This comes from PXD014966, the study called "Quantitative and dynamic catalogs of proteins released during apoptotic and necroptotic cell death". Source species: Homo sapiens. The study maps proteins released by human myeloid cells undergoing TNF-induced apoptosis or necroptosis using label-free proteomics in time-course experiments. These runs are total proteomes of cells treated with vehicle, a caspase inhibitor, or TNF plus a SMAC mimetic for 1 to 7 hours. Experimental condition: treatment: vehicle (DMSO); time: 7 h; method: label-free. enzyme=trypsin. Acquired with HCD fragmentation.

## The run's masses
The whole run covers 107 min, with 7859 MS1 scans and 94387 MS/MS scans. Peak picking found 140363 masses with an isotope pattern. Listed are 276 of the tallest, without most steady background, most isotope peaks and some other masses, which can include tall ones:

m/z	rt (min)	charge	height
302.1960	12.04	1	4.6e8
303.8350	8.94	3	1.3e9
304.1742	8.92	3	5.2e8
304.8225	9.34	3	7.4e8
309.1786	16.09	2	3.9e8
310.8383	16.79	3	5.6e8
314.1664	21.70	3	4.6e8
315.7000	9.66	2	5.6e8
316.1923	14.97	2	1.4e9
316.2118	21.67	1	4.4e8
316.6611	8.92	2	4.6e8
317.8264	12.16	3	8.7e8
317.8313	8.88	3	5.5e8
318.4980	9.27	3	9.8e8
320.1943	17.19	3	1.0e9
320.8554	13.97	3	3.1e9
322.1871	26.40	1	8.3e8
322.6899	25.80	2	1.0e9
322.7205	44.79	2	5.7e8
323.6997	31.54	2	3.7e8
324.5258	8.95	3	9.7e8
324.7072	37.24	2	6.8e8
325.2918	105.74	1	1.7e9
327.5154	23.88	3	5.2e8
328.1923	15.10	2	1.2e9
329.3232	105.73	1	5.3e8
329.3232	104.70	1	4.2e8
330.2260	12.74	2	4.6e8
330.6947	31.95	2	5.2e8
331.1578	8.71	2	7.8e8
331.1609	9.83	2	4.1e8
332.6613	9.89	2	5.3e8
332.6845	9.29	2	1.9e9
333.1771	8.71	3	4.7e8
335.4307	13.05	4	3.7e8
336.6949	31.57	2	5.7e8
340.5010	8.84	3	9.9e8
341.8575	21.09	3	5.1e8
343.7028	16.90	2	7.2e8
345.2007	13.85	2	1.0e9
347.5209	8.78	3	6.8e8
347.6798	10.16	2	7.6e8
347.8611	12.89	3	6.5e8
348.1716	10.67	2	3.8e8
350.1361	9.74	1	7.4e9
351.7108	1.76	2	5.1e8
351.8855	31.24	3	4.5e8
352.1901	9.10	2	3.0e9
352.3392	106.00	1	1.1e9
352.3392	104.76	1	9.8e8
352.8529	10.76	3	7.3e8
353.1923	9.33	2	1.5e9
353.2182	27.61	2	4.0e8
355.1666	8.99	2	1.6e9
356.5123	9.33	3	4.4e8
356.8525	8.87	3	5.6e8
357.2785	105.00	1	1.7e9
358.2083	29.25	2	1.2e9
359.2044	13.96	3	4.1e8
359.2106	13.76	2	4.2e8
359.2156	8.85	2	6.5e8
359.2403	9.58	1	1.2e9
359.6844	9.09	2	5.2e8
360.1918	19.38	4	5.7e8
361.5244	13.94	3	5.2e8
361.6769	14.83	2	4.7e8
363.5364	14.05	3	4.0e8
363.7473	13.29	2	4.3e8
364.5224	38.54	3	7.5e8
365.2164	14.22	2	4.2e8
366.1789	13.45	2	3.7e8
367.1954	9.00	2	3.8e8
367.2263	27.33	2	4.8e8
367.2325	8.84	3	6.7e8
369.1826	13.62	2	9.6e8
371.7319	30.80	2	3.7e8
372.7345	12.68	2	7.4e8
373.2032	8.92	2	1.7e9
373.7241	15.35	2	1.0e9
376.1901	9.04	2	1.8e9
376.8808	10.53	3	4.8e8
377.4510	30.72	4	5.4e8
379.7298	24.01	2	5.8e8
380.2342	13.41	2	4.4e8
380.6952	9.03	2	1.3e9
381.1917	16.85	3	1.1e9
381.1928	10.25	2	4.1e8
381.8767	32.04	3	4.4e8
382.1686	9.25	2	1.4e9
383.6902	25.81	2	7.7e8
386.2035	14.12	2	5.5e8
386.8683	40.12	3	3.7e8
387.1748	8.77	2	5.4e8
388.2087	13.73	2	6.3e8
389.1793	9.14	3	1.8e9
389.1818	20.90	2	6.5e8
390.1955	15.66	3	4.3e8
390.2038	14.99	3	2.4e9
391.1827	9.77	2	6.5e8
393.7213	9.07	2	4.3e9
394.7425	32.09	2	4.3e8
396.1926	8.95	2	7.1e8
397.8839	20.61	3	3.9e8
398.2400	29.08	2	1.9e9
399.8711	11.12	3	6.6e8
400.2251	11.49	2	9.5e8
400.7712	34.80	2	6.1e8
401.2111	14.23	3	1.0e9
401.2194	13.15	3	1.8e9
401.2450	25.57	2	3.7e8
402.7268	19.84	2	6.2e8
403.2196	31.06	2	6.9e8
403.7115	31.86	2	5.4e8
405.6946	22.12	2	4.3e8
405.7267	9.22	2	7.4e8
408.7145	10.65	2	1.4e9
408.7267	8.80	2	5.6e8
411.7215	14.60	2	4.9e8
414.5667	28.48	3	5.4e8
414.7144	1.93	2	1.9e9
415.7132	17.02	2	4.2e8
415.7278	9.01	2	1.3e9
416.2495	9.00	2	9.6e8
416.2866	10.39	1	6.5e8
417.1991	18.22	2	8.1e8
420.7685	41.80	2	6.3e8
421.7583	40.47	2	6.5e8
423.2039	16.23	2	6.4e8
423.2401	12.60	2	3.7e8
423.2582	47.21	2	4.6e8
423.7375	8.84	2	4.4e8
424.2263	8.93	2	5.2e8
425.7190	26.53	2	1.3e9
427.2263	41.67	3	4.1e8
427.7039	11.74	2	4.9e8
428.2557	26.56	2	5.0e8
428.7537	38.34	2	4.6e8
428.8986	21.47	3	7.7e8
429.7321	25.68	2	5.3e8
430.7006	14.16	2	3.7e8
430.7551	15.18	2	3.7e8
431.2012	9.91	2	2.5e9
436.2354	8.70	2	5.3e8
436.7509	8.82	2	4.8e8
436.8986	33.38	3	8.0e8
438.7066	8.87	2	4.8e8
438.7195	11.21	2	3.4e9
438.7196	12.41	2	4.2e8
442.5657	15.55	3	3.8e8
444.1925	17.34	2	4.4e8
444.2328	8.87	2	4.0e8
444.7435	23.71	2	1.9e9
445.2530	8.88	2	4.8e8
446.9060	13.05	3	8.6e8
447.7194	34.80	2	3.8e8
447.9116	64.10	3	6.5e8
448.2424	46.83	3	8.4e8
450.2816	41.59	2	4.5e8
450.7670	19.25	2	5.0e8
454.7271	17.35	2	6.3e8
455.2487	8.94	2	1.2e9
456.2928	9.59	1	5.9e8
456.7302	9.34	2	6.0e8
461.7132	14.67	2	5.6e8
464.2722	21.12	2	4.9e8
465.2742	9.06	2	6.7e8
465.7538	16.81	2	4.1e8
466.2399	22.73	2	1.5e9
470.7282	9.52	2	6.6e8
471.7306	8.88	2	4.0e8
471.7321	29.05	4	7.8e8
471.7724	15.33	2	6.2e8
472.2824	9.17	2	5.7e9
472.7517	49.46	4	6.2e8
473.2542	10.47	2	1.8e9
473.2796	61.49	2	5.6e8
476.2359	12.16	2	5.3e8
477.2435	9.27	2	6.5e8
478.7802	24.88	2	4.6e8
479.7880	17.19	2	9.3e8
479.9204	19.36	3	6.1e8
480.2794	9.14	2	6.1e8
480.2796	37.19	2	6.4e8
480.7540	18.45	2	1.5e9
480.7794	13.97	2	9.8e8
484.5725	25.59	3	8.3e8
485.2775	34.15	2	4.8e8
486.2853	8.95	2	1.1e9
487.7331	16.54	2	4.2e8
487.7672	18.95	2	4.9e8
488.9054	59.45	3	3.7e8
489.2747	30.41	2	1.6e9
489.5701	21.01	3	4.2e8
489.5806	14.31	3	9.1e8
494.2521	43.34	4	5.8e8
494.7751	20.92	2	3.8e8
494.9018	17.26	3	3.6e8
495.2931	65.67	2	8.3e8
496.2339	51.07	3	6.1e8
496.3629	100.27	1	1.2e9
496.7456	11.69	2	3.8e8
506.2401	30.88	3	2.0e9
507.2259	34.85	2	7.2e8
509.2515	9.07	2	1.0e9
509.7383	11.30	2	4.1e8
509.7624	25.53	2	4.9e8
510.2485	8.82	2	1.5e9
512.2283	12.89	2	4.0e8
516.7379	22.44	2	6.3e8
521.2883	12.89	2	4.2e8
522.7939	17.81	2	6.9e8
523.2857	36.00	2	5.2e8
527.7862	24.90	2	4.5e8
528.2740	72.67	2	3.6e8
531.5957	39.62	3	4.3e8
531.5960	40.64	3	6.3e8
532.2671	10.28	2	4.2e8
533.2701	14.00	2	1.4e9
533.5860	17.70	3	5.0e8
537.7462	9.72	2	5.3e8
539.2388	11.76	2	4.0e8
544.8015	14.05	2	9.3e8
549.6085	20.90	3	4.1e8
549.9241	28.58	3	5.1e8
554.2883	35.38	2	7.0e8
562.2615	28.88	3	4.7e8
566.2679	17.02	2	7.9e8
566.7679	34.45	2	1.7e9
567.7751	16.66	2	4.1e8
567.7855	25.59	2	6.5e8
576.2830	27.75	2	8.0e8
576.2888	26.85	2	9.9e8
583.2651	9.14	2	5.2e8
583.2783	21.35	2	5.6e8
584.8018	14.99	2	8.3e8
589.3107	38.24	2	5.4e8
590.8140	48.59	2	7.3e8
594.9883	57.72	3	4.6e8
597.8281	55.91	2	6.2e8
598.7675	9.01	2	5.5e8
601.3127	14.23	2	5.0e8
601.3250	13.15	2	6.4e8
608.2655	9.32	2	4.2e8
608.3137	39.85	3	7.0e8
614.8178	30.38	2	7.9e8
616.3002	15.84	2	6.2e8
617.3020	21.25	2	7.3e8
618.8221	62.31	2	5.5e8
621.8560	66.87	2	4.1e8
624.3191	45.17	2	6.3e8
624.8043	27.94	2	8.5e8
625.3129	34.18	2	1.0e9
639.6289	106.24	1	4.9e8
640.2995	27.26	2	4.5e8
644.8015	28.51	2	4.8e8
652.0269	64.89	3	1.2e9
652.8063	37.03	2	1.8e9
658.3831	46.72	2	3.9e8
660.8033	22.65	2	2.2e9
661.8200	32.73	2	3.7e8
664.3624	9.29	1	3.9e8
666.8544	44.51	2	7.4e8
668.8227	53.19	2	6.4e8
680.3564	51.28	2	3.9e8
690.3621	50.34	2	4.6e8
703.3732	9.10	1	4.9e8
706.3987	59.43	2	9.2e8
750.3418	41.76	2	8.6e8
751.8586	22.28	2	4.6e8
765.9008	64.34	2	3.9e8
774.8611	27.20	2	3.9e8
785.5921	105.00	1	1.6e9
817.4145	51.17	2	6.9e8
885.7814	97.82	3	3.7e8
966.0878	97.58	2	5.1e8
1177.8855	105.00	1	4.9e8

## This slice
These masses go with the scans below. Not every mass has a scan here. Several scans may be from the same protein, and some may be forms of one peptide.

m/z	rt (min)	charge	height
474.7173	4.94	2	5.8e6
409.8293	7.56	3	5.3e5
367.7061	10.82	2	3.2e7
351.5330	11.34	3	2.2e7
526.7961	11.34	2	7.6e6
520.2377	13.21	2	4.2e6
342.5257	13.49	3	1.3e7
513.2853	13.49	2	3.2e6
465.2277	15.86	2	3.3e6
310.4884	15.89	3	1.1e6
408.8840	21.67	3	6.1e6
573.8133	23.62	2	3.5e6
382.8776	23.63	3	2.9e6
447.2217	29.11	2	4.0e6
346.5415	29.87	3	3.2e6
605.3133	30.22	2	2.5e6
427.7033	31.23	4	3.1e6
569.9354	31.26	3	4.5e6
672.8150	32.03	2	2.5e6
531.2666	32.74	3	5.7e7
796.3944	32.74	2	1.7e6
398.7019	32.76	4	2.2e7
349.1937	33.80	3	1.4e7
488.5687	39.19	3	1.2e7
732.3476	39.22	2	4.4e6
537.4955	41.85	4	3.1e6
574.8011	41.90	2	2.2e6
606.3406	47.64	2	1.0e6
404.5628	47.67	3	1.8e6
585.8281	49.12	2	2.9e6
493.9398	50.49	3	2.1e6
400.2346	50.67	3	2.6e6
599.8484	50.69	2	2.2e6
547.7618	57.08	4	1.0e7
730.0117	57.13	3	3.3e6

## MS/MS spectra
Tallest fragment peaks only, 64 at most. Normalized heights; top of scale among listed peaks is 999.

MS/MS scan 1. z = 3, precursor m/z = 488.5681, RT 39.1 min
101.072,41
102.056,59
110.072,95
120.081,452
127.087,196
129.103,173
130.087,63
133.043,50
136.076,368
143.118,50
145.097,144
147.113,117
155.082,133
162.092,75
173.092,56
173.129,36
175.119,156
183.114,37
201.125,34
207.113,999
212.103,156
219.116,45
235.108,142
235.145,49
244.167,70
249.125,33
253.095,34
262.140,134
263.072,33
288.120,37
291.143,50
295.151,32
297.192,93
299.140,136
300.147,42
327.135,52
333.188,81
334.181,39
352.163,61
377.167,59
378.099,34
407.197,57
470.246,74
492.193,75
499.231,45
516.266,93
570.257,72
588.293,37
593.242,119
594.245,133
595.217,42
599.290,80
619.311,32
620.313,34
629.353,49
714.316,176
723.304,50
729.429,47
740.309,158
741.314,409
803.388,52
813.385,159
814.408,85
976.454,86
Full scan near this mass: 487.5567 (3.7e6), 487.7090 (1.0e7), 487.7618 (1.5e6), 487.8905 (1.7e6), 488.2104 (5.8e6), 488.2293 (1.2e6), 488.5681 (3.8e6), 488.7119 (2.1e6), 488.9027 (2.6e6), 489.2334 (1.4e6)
What each peak is: 175.12 = y1+, 333.19 = y3+, 470.25 = y4+, 599.29 = y5+, 300.15 = y5++, 714.32 = y6+, 813.39 = y7+, 407.20 = y7++, 976.45 = y8+, 570.26 = y9++, 155.08 = b2+, 212.10 = b3+, 291.14 = y5-H2O++, 127.09 = a2+, 102.06 = E immonium, 110.07 = H immonium, 136.08 = Y immonium
Rank 1: GPGLYYVDEHGTR
Assignment confidence: 0.99
Source protein: Proteasome subunit beta type-8 (PSMB8, P28062)
Likely also present: SFFTDDDK [z=2] - 147.11 = y1+, 235.11 = b2+, 262.14 = y2+, 377.17 = y3+, 492.19 = y4+, 593.24 = y5+, 740.31 = y6+

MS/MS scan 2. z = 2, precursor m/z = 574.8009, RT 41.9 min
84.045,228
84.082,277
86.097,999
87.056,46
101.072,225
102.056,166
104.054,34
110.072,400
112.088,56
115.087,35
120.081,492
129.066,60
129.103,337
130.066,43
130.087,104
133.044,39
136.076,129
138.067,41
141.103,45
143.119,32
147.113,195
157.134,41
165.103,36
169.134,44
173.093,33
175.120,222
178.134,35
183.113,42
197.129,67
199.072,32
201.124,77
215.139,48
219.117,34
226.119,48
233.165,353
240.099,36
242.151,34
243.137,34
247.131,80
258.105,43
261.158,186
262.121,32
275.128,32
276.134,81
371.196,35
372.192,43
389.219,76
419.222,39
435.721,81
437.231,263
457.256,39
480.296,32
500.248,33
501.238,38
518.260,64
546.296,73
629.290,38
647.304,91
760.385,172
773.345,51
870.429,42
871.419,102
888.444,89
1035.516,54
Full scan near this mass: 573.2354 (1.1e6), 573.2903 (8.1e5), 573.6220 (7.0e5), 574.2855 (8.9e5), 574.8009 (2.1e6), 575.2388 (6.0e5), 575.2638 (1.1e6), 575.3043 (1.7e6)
What each peak is: 147.11 = y1+, 518.26 = y4+, 647.30 = y5+, 760.39 = y6+, 1035.52 = y8+, 261.16 = b2+, 389.22 = b3+, 888.44 = b7+, 129.10 = y1-H2O+, 130.09 = y1-NH3+, 500.25 = y4-H2O+, 501.24 = y4-NH3+, 629.29 = y5-H2O+, 435.72 = y7-H2O++, 372.19 = b3-NH3+, 870.43 = b7-H2O+, 871.42 = b7-NH3+, 233.17 = a2+, 215.14 = int LE-CO, 242.15 = int QL, 243.14 = int LE, 276.13 = int FQ, 371.20 = int QLE, 84.05 = E-H2O immonium, 84.08 = K-NH3 immonium, 86.10 = L/I immonium, 87.06 = N immonium, 101.07 = Q immonium, 102.06 = E immonium, 120.08 = F immonium
Rank 1: IFQLEQENK
Assignment confidence: 0.99
Source protein: FGFR1 oncogene partner 2 (FGFR1OP2, Q9NVK5)

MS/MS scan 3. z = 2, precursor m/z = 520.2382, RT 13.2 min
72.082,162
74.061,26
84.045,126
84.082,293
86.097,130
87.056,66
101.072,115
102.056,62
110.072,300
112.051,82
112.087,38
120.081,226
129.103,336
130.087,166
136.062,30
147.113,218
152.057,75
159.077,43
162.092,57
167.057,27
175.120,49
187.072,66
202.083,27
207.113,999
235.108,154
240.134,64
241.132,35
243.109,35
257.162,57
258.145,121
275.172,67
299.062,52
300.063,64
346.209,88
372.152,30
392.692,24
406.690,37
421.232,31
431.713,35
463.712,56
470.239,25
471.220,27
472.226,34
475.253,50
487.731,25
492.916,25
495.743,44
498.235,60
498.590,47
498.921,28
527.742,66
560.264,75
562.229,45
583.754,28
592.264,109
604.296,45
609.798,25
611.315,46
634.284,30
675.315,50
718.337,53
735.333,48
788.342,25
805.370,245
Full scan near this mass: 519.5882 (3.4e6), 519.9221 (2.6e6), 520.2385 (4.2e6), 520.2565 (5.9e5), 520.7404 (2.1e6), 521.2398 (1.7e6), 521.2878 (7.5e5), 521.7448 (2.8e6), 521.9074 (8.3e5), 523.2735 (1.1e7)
What each peak is: 147.11 = y1+, 275.17 = y2+, 346.21 = y3+, 475.25 = y4+, 604.30 = y5+, 718.34 = y6+, 805.37 = y7+, 235.11 = b2+, 129.10 = y1-H2O+, 130.09 = y1-NH3+, 257.16 = y2-H2O+, 258.15 = y2-NH3+, 788.34 = y7-NH3+, 207.11 = a2+, 202.08 = int SN, 84.05 = E-H2O immonium, 84.08 = K-NH3 immonium, 87.06 = N immonium, 101.07 = Q immonium, 102.06 = E immonium, 120.08 = F immonium
Rank 1: SFSNEEAQK
Assignment confidence: 0.99
Source protein: Peptidyl-prolyl cis-trans isomerase FKBP4 (FKBP4, Q02790)

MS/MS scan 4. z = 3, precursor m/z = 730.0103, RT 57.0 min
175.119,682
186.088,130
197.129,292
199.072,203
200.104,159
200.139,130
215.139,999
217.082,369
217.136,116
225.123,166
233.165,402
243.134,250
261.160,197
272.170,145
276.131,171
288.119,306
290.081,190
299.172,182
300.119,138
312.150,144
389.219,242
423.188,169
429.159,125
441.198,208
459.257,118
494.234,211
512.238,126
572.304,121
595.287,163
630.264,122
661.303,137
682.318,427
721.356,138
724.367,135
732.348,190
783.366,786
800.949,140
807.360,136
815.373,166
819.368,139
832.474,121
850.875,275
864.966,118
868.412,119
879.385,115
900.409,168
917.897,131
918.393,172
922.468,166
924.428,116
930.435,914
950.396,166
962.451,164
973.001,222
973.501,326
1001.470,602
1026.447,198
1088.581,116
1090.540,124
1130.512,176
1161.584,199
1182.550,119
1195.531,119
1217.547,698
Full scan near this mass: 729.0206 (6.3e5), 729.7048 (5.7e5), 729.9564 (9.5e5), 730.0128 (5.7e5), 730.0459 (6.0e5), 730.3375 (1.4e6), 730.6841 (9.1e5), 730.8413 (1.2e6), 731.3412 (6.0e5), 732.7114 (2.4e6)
What each peak is: 175.12 = y1+, 724.37 = y5+, 630.26 = y10++, 850.88 = y14++, 900.41 = y15++, 261.16 = b2+, 389.22 = b3+, 1195.53 = y10-CH4SO+, 868.41 = y15-CH4SO++, 233.17 = a2+, 299.17 = int QVA
Rank 1: IFQVAQELSGEDM(+15.99)HQFHR
Assignment confidence: 0.90
Source protein: Translin-associated protein X (TSNAX, Q99598)

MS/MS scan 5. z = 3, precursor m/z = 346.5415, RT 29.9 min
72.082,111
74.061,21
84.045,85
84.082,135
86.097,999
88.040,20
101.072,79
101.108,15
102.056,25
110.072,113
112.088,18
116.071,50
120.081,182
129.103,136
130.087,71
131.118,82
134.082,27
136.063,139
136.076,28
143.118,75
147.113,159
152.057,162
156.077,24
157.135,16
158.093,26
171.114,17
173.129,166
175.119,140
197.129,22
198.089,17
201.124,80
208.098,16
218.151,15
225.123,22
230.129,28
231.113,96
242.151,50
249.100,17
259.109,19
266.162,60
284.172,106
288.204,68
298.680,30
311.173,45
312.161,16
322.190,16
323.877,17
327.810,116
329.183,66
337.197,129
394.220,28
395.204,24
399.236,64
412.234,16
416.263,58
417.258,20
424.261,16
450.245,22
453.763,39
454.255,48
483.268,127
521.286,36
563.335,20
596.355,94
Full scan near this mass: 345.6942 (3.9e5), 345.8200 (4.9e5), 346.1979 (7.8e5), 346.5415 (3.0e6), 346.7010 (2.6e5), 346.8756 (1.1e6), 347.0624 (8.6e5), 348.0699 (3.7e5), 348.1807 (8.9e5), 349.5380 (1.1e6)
What each peak is: 147.11 = y1+, 74.06 = y1++, 284.17 = y2+, 412.23 = y3+, 483.27 = y4+, 596.36 = y5+, 298.68 = y5++, 242.15 = b2+, 329.18 = b3+, 129.10 = y1-H2O+, 130.09 = y1-NH3+, 266.16 = y2-H2O+, 394.22 = y3-H2O+, 395.20 = y3-NH3+, 453.76 = y8-H2O++, 454.26 = y8-NH3++, 225.12 = b2-NH3+, 311.17 = b3-H2O+, 312.16 = b3-NH3+, 424.26 = b4-H2O+, 173.13 = int SL-CO, 201.12 = int SL, 450.25 = int LAQH, 84.05 = Q-NH3 immonium, 84.08 = K-NH3 immonium, 86.10 = L/I immonium, 101.07 = Q immonium, 101.11 = K immonium, 110.07 = H immonium
Rank 1: LQSLLAQHK
Assignment confidence: 0.99
Source protein: Nesprin-3 (SYNE3, Q6ZMZ3)

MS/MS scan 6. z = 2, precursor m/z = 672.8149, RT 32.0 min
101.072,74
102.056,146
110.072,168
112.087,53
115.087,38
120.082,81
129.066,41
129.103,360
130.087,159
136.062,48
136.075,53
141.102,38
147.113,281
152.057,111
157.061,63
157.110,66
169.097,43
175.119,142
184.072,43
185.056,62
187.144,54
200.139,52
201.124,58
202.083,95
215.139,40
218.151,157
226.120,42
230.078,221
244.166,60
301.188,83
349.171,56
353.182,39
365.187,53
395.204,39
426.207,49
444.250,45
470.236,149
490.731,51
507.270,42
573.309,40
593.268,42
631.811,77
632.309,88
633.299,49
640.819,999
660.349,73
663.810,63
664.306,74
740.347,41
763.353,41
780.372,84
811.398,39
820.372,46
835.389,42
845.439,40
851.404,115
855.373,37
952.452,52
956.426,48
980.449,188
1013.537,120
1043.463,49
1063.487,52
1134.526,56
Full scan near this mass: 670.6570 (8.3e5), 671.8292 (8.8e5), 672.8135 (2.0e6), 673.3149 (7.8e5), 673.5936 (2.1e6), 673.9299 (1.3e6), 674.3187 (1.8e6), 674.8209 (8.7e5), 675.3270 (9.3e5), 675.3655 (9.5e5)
What each peak is: 147.11 = y1+, 218.15 = y2+, 365.19 = y3+, 470.24 = b4+, 633.30 = b5+, 780.37 = b6+, 851.40 = b7+, 426.21 = b7++, 980.45 = b8+, 490.73 = b8++, 129.10 = y1-H2O+, 130.09 = y1-NH3+, 200.14 = y2-H2O+, 201.12 = y2-NH3+, 301.19 = y3-CH4SO+, 811.40 = y7-CH4SO+, 763.35 = b6-NH3+, 1063.49 = b9-CH4SO+, 1134.53 = b10-CH4SO+, 952.45 = a8+, 640.82 = p-CH4SO++, 663.81 = p-H2O++, 664.31 = p-NH3++, 102.06 = E immonium, 112.09 = R-NH3 immonium, 120.08 = F immonium, 136.08 = Y immonium
Rank 1: RPTDYFAEM(+15.99)AK
Assignment confidence: 0.99
Source protein: Probable rRNA-processing protein EBP2 (EBNA1BP2, Q99848)

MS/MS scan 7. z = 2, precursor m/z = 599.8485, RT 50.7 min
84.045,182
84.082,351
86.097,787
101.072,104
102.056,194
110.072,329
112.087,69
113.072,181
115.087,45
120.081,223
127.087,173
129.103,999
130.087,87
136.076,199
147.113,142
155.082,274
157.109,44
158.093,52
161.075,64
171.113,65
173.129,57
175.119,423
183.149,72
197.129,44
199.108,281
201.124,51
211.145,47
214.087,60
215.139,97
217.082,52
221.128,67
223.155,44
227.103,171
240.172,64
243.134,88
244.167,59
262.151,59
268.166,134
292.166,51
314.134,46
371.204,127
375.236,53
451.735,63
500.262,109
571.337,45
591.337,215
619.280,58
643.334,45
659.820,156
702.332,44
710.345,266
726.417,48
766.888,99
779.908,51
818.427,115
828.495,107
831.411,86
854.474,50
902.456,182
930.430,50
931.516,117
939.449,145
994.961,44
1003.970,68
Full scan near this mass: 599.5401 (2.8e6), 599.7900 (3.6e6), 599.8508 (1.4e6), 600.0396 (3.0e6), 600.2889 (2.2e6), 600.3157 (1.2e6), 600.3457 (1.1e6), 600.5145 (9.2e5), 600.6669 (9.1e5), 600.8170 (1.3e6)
What each peak is: 175.12 = y1+, 828.50 = y7+, 371.20 = b3+, 726.42 = b6+, 854.47 = b7+, 157.11 = y1-H2O+, 158.09 = y1-NH3+, 591.34 = p-NH3++, 84.05 = E-H2O immonium, 86.10 = L/I immonium, 101.07 = Q immonium, 102.06 = E immonium, 112.09 = R-NH3 immonium
Rank 1: RVDLLEQVAR
Assignment confidence: 0.90
Source protein: Nesprin-3 (SYNE3, Q6ZMZ3)

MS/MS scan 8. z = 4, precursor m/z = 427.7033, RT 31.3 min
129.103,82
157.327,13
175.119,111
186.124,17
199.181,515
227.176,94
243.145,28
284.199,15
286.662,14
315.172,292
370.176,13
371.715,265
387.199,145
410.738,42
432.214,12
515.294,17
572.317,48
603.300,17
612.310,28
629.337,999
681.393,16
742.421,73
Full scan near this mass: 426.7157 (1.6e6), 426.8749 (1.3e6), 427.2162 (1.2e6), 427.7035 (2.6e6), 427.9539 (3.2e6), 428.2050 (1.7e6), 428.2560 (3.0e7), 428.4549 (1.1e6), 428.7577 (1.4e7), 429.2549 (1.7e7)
What each peak is: 175.12 = y1+, 603.30 = y4+, 432.21 = y6++
Rank 1: KDEVC(+57.02)VNPYHYQR
Assignment confidence: 0.90
Source protein: Mothers against decapentaplegic homolog 3 (SMAD3, P84022) (or a close relative)

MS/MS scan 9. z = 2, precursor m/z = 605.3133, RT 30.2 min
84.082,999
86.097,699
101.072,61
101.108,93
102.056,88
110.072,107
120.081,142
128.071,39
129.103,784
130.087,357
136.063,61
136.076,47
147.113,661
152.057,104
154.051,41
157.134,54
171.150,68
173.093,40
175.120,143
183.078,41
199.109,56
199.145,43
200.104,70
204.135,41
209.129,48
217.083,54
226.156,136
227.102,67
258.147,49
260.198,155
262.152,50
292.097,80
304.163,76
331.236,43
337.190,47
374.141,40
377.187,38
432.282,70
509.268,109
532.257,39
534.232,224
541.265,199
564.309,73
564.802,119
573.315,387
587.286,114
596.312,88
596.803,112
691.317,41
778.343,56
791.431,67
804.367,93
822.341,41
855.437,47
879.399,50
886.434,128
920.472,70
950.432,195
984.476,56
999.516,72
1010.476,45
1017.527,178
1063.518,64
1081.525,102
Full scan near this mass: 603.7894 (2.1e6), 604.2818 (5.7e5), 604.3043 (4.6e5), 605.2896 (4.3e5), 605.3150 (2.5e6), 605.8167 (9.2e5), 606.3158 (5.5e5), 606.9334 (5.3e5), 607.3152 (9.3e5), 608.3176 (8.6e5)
What each peak is: 147.11 = y1+, 260.20 = y2+, 331.24 = y3+, 432.28 = y4+, 855.44 = y7+, 984.48 = y8+, 1081.53 = y9+, 541.27 = y9++, 226.16 = b2+, 778.34 = b6+, 879.40 = b7+, 950.43 = b8+, 1063.52 = b9+, 532.26 = b9++, 129.10 = y1-H2O+, 130.09 = y1-NH3+, 791.43 = y7-CH4SO+, 920.47 = y8-CH4SO+, 1017.53 = y9-CH4SO+, 509.27 = y9-CH4SO++, 209.13 = b2-NH3+, 337.19 = b3-H2O+, 886.43 = b8-CH4SO+, 999.52 = b9-CH4SO+, 101.11 = a1+, 573.32 = p-CH4SO++, 596.31 = p-H2O++, 596.80 = p-NH3++, 173.09 = int TA, 199.11 = int PE-CO, 227.10 = int PE, 374.14 = int PEM(+15.99), 84.08 = K-NH3 immonium, 86.10 = L/I immonium, 102.06 = E immonium, 120.08 = F immonium
Rank 1: KPEM(+15.99)FETAIK
Assignment confidence: 0.99
Source protein: General transcription factor II-I (GTF2I, P78347)

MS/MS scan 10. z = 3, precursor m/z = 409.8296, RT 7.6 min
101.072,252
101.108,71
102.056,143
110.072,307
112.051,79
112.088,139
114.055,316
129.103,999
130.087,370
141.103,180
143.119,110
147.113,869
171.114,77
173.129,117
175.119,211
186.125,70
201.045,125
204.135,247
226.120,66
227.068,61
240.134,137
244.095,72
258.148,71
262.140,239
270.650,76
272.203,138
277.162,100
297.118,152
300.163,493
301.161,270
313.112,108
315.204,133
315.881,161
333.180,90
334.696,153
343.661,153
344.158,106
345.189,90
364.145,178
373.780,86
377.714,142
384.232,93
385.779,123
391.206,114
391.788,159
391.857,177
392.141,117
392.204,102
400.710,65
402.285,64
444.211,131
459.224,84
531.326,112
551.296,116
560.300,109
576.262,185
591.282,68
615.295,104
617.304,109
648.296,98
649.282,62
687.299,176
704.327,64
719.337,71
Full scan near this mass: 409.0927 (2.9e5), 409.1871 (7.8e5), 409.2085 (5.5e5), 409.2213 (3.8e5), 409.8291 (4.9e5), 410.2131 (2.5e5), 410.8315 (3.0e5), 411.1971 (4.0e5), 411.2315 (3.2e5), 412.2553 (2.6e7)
What each peak is: no ion series assigned
Rank 1: unidentified

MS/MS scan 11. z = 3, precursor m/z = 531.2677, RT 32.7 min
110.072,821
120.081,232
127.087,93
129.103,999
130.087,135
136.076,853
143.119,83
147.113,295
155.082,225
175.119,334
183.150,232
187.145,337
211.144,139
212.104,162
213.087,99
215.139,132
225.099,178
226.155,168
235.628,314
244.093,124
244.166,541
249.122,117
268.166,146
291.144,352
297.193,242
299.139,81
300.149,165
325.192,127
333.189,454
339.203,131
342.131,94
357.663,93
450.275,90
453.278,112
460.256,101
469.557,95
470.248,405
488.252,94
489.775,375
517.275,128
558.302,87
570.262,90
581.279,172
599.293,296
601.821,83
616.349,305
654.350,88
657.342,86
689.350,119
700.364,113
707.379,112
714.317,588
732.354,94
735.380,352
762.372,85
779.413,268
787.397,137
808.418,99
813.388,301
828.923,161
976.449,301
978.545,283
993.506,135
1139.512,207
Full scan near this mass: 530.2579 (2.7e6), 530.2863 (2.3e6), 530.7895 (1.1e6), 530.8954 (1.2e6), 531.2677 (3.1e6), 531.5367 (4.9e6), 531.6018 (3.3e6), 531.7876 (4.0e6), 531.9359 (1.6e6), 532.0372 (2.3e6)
Against scan 1, this peptide measures about 128.10 Da heavier. The peaks in common include scan 1's y3+, y4+, y5+, y5++, y6+, y7+, y8+ and y9++.
What each peak is: 175.12 = y1+, 333.19 = y3+, 470.25 = y4+, 235.63 = y4++, 599.29 = y5+, 300.15 = y5++, 714.32 = y6+, 357.66 = y6++, 813.39 = y7+, 976.45 = y8+, 1139.51 = y9+, 570.26 = y9++, 732.35 = y13++, 616.35 = b6+, 779.41 = b7+, 993.51 = b9+, 581.28 = y5-H2O+, 291.14 = y5-H2O++, 488.25 = b9-H2O++, 127.09 = int GP-CO, 155.08 = int GP, 212.10 = int GPG, 268.17 = int PGL, 110.07 = H immonium, 136.08 = Y immonium
Rank 1: KGPGLYYVDEHGTR
Assignment confidence: 0.99
Source protein: Proteasome subunit beta type-8 (PSMB8, P28062)

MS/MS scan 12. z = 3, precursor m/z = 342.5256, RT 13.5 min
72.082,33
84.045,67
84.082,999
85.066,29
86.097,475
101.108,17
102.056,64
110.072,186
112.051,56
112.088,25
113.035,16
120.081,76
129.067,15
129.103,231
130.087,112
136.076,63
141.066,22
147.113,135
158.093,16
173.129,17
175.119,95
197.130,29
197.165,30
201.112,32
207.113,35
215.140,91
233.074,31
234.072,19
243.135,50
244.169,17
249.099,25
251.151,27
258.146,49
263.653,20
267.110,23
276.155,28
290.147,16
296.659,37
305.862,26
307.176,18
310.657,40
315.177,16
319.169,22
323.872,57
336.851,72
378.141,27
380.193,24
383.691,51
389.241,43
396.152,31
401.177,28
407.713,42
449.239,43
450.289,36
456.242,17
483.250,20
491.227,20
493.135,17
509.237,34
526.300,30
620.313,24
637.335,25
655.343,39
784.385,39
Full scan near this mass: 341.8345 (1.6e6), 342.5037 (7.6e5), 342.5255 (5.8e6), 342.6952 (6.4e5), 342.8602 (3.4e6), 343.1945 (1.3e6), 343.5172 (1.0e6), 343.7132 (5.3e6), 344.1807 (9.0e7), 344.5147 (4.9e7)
What each peak is: 147.11 = y1+, 276.16 = y2+, 389.24 = y3+, 526.30 = y4+, 263.65 = y4++, 655.34 = y5+, 784.39 = y6+, 449.24 = y7++, 637.34 = b5+, 319.17 = b5++, 129.10 = y1-H2O+, 130.09 = y1-NH3+, 258.15 = y2-H2O+, 383.69 = y6-H2O++, 483.25 = b4-NH3+, 310.66 = b5-NH3++, 101.11 = a1+, 336.85 = p-NH3+++, 378.14 = int EEH-H2O, 380.19 = int EHL, 396.15 = int EEH, 509.24 = int LEEH, 84.05 = E-H2O immonium, 84.08 = K-NH3 immonium, 86.10 = L/I immonium, 102.06 = E immonium, 110.07 = H immonium
Rank 1: KLEEHLEK
Assignment confidence: 0.99
Source protein: Protein Hook homolog 3 (HOOK3, Q86VS8)

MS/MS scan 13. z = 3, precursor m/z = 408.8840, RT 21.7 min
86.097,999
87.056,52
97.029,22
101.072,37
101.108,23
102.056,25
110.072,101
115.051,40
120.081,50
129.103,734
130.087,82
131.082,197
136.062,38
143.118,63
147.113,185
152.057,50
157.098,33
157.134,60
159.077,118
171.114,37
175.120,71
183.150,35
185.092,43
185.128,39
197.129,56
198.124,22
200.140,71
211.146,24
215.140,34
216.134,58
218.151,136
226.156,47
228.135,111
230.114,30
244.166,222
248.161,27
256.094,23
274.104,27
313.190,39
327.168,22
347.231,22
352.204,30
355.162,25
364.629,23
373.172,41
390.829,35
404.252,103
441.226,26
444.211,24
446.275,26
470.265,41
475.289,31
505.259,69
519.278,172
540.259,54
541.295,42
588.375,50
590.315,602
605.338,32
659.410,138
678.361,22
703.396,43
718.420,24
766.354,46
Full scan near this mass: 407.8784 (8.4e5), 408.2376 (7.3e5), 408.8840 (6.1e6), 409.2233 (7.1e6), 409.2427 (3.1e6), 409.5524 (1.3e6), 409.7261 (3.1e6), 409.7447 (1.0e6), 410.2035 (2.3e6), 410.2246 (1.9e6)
What each peak is: 147.11 = y1+, 244.17 = y2+, 470.27 = y4+, 541.30 = y5+, 678.36 = y6+, 505.26 = y9++, 216.13 = b2+, 313.19 = b3+, 157.10 = b3++, 129.10 = y1-H2O+, 130.09 = y1-NH3+, 226.16 = y2-H2O+, 198.12 = b2-H2O+, 101.11 = K immonium, 102.06 = E immonium, 110.07 = H immonium, 120.08 = F immonium
Rank 1: SKPSFHAPEPK
Assignment confidence: 0.99
Source protein: Mitogen-activated protein kinase kinase kinase kinase 4 (MAP4K4, O95819)

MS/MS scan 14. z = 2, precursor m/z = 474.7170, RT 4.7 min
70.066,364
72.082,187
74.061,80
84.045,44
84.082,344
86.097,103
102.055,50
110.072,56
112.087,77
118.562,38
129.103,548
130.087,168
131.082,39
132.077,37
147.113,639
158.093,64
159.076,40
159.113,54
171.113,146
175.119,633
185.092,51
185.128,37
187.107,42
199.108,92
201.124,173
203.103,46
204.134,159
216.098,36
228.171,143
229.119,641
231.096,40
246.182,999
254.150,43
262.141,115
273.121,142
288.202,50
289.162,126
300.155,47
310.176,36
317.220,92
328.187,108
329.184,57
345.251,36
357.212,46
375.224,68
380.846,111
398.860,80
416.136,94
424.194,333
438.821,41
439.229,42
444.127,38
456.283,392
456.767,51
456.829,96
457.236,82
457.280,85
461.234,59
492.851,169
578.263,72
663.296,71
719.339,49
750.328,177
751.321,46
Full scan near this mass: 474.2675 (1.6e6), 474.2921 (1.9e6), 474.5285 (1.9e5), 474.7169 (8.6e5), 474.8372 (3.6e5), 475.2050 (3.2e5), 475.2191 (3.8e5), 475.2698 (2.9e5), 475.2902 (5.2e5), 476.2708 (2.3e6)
What each peak is: 147.11 = y1+, 262.14 = y2+, 461.23 = y4+, 663.30 = y6+, 750.33 = y7+, 424.19 = y8++, 199.11 = b2+, 129.10 = y1-H2O+, 130.09 = y1-NH3+, 74.06 = a1+, 171.11 = a2+, 70.07 = P immonium, 84.05 = Q-NH3 immonium, 84.08 = K-NH3 immonium
Rank 1: TPSSDAQDK
Assignment confidence: 0.99
Source protein: Translin-associated protein X (TSNAX, Q99598)

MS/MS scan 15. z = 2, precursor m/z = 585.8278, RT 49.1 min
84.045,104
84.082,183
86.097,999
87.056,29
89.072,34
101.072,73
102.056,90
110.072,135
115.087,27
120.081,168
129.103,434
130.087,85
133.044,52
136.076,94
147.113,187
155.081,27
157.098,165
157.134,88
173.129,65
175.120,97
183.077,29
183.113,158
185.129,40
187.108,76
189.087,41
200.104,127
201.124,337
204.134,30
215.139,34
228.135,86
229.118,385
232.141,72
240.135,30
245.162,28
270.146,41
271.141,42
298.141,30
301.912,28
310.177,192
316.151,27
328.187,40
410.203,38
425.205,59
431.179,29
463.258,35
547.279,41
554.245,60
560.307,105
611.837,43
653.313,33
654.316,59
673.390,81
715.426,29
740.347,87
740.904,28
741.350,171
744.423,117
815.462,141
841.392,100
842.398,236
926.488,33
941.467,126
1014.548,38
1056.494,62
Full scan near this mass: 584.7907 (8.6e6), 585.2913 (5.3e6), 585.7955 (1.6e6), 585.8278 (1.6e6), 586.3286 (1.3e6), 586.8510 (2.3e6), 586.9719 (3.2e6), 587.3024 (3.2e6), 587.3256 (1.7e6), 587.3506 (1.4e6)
What each peak is: 147.11 = y1+, 560.31 = y5+, 673.39 = y6+, 744.42 = y7+, 815.46 = y8+, 1014.55 = y10+, 157.10 = b2+, 228.14 = b3+, 130.09 = y1-NH3+, 926.49 = y9-NH3+, 463.26 = y9-H2O++, 410.20 = b5-NH3+, 129.10 = a2+, 271.14 = int AQA, 84.05 = E-H2O immonium, 84.08 = K-NH3 immonium, 86.10 = L/I immonium, 87.06 = N immonium, 101.07 = Q immonium, 102.06 = E immonium
Rank 1: GVAQAALGNLEK
Assignment confidence: 0.99
Source protein: FK506-binding protein-like (FKBPL, Q9UIM3)
Likely also present: LDVTSVEDYK [z=2] - 229.12 = b2+, 310.18 = y2+, 328.19 = b3+, 425.21 = y3+, 554.25 = y4+, 653.31 = y5+, 740.35 = y6+, 841.39 = y7+

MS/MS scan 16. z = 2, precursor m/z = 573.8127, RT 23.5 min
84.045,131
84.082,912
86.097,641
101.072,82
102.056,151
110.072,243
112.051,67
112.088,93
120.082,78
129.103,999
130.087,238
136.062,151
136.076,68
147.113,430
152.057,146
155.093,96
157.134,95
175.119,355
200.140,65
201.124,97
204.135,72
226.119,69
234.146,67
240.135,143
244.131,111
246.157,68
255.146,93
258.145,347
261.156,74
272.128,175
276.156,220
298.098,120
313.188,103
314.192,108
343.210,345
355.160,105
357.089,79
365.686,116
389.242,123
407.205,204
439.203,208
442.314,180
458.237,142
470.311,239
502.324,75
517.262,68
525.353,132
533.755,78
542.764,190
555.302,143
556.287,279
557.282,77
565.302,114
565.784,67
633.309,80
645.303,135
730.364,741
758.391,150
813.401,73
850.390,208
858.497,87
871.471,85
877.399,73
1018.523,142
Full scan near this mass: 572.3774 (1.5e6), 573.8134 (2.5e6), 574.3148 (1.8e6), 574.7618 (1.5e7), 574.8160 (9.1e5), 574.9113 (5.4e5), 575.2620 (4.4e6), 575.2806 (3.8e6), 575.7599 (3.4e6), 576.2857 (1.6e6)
What each peak is: 147.11 = y1+, 276.16 = y2+, 389.24 = y3+, 502.32 = y4+, 858.50 = y7+, 1018.52 = y8+, 645.30 = b5+, 758.39 = b6+, 871.47 = b7+, 129.10 = y1-H2O+, 130.09 = y1-NH3+, 258.15 = y2-H2O+, 565.30 = p-NH3++, 84.05 = E-H2O immonium, 84.08 = K-NH3 immonium, 86.10 = L/I immonium, 101.07 = Q immonium, 102.06 = E immonium
Rank 1: KC(+57.02)EQVLIEK
Assignment confidence: 0.99
Source protein: Cullin-1 (CUL1, Q13616)

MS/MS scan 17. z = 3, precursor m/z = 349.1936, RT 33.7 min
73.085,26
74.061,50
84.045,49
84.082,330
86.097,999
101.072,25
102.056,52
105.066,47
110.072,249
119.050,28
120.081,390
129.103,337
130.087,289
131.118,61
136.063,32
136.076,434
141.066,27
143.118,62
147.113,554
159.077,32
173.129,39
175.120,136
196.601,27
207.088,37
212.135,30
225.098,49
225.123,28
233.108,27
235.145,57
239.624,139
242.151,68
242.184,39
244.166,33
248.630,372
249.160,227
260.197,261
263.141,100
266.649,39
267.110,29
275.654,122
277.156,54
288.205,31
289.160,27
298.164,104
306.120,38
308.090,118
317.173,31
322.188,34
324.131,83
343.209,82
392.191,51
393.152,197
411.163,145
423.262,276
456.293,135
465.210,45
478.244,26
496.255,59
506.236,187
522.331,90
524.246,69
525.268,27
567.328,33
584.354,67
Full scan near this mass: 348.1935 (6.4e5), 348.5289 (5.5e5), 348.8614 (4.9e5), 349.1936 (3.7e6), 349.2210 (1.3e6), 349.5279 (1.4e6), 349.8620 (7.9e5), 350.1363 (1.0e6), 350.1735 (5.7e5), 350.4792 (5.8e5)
What each peak is: 147.11 = y1+, 74.06 = y1++, 260.20 = y2+, 423.26 = y3+, 212.14 = y3++, 522.33 = y4+, 324.13 = b3+, 411.16 = b4+, 524.25 = b5+, 129.10 = y1-H2O+, 130.09 = y1-NH3+, 306.12 = b3-H2O+, 393.15 = b4-H2O+, 506.24 = b5-H2O+, 159.08 = a2+, 496.26 = a5+, 207.09 = int HS-H2O, 225.10 = int HS, 235.15 = int VY-CO, 249.16 = int YL-CO, 263.14 = int VY, 267.11 = int EH, 277.16 = int YL, 84.05 = E-H2O immonium, 84.08 = K-NH3 immonium, 86.10 = L/I immonium, 102.06 = E immonium, 110.07 = H immonium, 136.08 = Y immonium
Rank 1: GEHSIVYLK
Assignment confidence: 0.99
Source protein: Peptidyl-prolyl cis-trans isomerase FKBP4 (FKBP4, Q02790)

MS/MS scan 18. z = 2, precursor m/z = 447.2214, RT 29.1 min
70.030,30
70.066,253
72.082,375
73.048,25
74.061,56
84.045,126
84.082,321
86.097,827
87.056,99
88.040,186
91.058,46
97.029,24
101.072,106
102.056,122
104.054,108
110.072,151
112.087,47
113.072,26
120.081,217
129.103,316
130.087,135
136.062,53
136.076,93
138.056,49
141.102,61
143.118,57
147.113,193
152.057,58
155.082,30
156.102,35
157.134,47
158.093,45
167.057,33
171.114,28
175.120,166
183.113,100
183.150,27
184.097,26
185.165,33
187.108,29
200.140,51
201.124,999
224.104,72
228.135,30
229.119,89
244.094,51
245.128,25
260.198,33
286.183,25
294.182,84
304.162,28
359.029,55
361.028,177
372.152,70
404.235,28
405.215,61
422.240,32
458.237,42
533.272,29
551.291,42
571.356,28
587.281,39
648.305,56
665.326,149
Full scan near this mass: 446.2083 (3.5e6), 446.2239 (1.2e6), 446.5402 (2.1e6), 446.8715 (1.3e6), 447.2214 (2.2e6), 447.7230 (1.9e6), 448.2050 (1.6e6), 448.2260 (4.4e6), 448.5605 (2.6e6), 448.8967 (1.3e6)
What each peak is: 147.11 = y1+, 294.18 = y2+, 422.24 = y3+, 665.33 = y5+, 229.12 = b2+, 129.10 = y1-H2O+, 130.09 = y1-NH3+, 405.22 = y3-NH3+, 533.27 = y4-H2O+, 648.31 = y5-NH3+, 88.04 = a1+, 201.12 = a2+, 200.14 = int LN-CO, 228.14 = int LN, 244.09 = int NE, 372.15 = int NEQ, 84.05 = E-H2O immonium, 84.08 = K-NH3 immonium, 86.10 = L/I immonium, 87.06 = N immonium, 101.07 = Q immonium, 102.06 = E immonium, 120.08 = F immonium
Rank 1: DLNEQFK
Assignment confidence: 0.95
Source protein: Cullin-1 (CUL1, Q13616)

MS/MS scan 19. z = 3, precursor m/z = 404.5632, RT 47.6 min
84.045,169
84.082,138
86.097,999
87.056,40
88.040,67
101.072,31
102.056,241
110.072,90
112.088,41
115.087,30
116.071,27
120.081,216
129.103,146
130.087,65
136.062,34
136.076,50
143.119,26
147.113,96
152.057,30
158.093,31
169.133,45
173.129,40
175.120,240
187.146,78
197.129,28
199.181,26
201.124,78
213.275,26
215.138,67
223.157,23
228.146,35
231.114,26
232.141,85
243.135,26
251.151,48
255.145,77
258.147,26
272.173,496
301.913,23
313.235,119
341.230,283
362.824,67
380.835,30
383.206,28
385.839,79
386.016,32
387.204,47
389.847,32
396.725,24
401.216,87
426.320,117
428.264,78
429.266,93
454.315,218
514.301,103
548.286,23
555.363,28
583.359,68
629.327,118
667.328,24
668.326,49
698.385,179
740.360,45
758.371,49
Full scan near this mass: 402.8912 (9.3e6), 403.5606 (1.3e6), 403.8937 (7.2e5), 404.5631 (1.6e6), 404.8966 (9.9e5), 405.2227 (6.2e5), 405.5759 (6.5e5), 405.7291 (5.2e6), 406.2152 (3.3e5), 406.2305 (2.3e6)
What each peak is: 175.12 = y1+, 272.17 = y2+, 401.22 = y3+, 514.30 = y4+, 629.33 = y5+, 758.37 = y6+, 228.15 = b2+, 341.23 = b3+, 454.32 = b4+, 583.36 = b5+, 698.39 = b6+, 158.09 = y1-NH3+, 255.15 = y2-NH3+, 383.21 = y3-H2O+, 740.36 = y6-H2O+, 313.24 = a3+, 426.32 = a4+, 555.36 = a5+, 215.14 = int IE-CO, 243.14 = int IE, 84.05 = E-H2O immonium, 86.10 = L/I immonium, 88.04 = D immonium, 102.06 = E immonium, 112.09 = R-NH3 immonium
Rank 1: RAIIEDLEPR
Assignment confidence: 0.99
Source protein: Protein Hook homolog 3 (HOOK3, Q86VS8)

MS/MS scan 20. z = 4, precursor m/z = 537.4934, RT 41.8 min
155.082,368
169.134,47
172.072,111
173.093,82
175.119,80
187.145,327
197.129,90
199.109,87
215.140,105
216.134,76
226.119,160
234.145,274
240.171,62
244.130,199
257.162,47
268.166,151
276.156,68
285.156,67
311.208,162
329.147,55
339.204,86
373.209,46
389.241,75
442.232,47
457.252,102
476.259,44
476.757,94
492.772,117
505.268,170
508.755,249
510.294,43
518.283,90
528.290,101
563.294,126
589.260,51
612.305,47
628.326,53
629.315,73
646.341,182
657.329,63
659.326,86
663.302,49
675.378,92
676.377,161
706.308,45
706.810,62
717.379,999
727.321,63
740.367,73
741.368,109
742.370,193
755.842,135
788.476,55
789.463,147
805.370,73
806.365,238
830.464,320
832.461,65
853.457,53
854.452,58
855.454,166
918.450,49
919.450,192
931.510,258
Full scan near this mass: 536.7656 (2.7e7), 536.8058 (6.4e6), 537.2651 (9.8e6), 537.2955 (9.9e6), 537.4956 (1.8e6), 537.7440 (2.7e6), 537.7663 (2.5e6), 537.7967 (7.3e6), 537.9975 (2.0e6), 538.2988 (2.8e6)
What each peak is: 175.12 = y1+, 563.29 = y5+, 589.26 = y10++, 706.31 = y12++, 755.84 = y13++, 806.37 = y14++, 173.09 = b2+, 155.08 = b2-H2O+, 706.81 = y12++ isotope
Rank 1: ATPEHTVSFTC(+57.02)ESHGFSPR
Assignment confidence: 0.90
Source protein: Signal-regulatory protein beta-1 (SIRPB1, O00241)
Likely also present: AATLAQELEK [z=2] - 244.13 = b3+, 276.16 = y2+, 389.24 = y3+, 518.28 = y4+, 646.34 = y5+, 717.38 = y6+, 830.46 = y7+, 931.51 = y8+

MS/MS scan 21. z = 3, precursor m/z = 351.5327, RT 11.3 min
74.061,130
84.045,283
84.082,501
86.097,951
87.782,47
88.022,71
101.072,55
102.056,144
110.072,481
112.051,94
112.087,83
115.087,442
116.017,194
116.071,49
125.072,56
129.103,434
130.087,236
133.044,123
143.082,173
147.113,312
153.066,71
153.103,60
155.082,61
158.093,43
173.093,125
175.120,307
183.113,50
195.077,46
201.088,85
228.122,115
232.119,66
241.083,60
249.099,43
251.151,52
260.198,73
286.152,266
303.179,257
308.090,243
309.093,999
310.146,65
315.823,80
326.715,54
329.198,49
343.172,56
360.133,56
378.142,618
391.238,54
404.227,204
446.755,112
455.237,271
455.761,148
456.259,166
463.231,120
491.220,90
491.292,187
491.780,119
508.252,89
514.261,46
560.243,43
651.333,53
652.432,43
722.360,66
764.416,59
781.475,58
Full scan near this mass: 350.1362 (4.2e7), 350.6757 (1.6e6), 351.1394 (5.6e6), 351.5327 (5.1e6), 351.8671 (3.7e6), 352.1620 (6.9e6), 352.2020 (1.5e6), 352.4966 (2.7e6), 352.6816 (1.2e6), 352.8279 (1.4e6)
What each peak is: 147.11 = y1+, 74.06 = y1++, 260.20 = y2+, 652.43 = y5+, 326.72 = y5++, 781.48 = y6+, 391.24 = y6++, 455.76 = y7++, 143.08 = b2+, 129.10 = y1-H2O+, 130.09 = y1-NH3+, 446.76 = y7-H2O++, 125.07 = b2-H2O+, 115.09 = a2+, 514.26 = int EEVR, 84.05 = E-H2O immonium, 84.08 = K-NH3 immonium, 86.10 = L/I immonium, 102.06 = E immonium, 110.07 = H immonium, 112.09 = R-NH3 immonium, 456.26 = y7++ isotope
Rank 1: AAEEVRHLK
Assignment confidence: 0.99
Source protein: Acyl-CoA-binding protein (DBI, P07108)

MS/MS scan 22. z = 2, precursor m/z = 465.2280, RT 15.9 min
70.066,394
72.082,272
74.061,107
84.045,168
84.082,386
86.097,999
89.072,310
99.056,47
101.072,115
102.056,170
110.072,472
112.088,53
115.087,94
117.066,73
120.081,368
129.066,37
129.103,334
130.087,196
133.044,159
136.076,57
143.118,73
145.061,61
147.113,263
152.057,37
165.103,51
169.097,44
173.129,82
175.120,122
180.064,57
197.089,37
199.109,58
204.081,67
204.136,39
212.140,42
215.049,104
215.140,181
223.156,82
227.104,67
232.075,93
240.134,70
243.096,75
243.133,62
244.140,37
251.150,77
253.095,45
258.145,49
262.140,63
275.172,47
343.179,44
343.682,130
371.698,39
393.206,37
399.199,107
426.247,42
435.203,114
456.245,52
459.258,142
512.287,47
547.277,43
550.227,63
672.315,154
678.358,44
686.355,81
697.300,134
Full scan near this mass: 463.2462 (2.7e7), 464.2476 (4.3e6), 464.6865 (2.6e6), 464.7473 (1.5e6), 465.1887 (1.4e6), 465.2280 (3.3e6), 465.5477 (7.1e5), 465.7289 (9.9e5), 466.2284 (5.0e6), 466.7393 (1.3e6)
What each peak is: 147.11 = y1+, 262.14 = y2+, 399.20 = y3+, 512.29 = y4+, 672.32 = y5+, 393.21 = y6++, 145.06 = b2+, 258.15 = b3+, 129.10 = y1-H2O+, 130.09 = y1-NH3+, 240.13 = b3-H2O+, 117.07 = a2+, 84.08 = K-NH3 immonium, 86.10 = L/I immonium, 110.07 = H immonium, 133.04 = C(cam) immonium
Rank 1: GSIC(+57.02)LHDK
Assignment confidence: 0.99
Source protein: Acyl-coenzyme A thioesterase MBLAC2 (MBLAC2, Q68D91)

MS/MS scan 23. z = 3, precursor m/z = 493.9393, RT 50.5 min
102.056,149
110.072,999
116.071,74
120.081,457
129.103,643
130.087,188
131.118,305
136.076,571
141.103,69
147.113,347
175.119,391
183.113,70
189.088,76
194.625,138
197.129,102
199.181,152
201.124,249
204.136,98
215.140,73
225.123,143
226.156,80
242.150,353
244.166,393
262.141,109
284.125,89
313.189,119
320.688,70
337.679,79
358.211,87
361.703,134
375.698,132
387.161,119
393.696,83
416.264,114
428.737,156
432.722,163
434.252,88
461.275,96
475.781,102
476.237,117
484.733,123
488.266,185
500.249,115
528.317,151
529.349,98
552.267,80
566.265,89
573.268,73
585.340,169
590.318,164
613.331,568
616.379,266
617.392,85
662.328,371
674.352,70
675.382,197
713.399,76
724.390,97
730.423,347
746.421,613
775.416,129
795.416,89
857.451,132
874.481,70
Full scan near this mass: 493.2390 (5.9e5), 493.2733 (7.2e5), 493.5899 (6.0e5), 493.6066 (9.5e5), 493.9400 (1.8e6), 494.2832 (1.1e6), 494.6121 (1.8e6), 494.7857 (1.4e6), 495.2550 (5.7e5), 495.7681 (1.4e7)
What each peak is: 175.12 = y1+, 416.26 = y3+, 529.35 = y4+, 616.38 = y5+, 730.42 = y6+, 387.16 = b3+, 500.25 = b4+, 613.33 = b5+, 375.70 = b6++, 432.72 = b7++, 476.24 = b8++, 713.40 = y6-NH3+, 585.34 = a5+, 488.27 = p-NH3+++, 110.07 = H immonium
Rank 1: DRDLLHNSLLQR
Assignment confidence: 0.99
Source protein: Nesprin-3 (SYNE3, Q6ZMZ3)

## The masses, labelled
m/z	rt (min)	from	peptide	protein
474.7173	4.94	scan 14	TPSSDAQDK	TSNAX
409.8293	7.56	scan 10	unknown	-
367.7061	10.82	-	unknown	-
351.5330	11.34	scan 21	AAEEVRHLK	DBI
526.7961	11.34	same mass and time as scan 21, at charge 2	AAEEVRHLK	DBI
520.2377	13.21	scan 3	SFSNEEAQK	FKBP4
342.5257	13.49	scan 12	KLEEHLEK	HOOK3
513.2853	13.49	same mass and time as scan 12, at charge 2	KLEEHLEK	HOOK3
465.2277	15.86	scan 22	GSIC(+57.02)LHDK	MBLAC2
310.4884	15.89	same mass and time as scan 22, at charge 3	GSIC(+57.02)LHDK	MBLAC2
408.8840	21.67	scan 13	SKPSFHAPEPK	MAP4K4
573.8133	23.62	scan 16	KC(+57.02)EQVLIEK	CUL1
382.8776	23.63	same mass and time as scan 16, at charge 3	KC(+57.02)EQVLIEK	CUL1
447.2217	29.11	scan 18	DLNEQFK	CUL1
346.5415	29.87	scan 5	LQSLLAQHK	SYNE3
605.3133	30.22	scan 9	KPEM(+15.99)FETAIK	GTF2I
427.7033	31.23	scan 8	KDEVC(+57.02)VNPYHYQR	SMAD3 (or a close relative)
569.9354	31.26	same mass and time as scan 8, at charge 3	KDEVC(+57.02)VNPYHYQR	SMAD3 (or a close relative)
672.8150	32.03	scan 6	RPTDYFAEM(+15.99)AK	EBNA1BP2
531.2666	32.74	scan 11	KGPGLYYVDEHGTR	PSMB8
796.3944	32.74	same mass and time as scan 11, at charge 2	KGPGLYYVDEHGTR	PSMB8
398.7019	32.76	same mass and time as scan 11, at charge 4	KGPGLYYVDEHGTR	PSMB8
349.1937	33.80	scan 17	GEHSIVYLK	FKBP4
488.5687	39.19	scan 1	GPGLYYVDEHGTR	PSMB8
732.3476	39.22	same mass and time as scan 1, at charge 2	GPGLYYVDEHGTR	PSMB8
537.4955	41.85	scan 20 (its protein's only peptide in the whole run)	ATPEHTVSFTC(+57.02)ESHGFSPR	SIRPB1 (rests on one peptide)
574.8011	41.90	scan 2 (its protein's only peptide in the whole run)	IFQLEQENK	FGFR1OP2 (rests on one peptide)
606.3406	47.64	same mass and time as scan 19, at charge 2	RAIIEDLEPR	HOOK3
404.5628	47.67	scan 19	RAIIEDLEPR	HOOK3
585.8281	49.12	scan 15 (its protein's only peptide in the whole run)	GVAQAALGNLEK	FKBPL (rests on one peptide)
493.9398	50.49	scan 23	DRDLLHNSLLQR	SYNE3
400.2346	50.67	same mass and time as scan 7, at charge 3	RVDLLEQVAR	SYNE3
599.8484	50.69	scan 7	RVDLLEQVAR	SYNE3
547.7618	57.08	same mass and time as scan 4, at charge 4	IFQVAQELSGEDM(+15.99)HQFHR	TSNAX
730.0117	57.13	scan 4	IFQVAQELSGEDM(+15.99)HQFHR	TSNAX

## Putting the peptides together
- Scans 1 and 11: 2 peptides of Proteasome subunit beta type-8 (PSMB8, P28062). These scans cover residues 179-192 of its 276 residues.
- Scans 3 and 17: 2 peptides of Peptidyl-prolyl cis-trans isomerase FKBP4 (FKBP4, Q02790). These scans cover residues 214-222 and 305-313 of its 459 residues.
- Scans 4 and 14: 2 peptides of Translin-associated protein X (TSNAX, Q99598). These scans cover residues 101-118 and 165-173 of its 290 residues.
- Scans 5, 7 and 23: 3 peptides of Nesprin-3 (SYNE3, Q6ZMZ3). These scans cover residues 211-220, 528-539 and 543-551 of its 975 residues.
- Scans 12 and 19: 2 peptides of Protein Hook homolog 3 (HOOK3, Q86VS8). These scans cover residues 547-554 and 566-575 of its 718 residues.
- Scans 16 and 18: 2 peptides of Cullin-1 (CUL1, Q13616). These scans cover residues 290-298 and 516-522 of its 776 residues.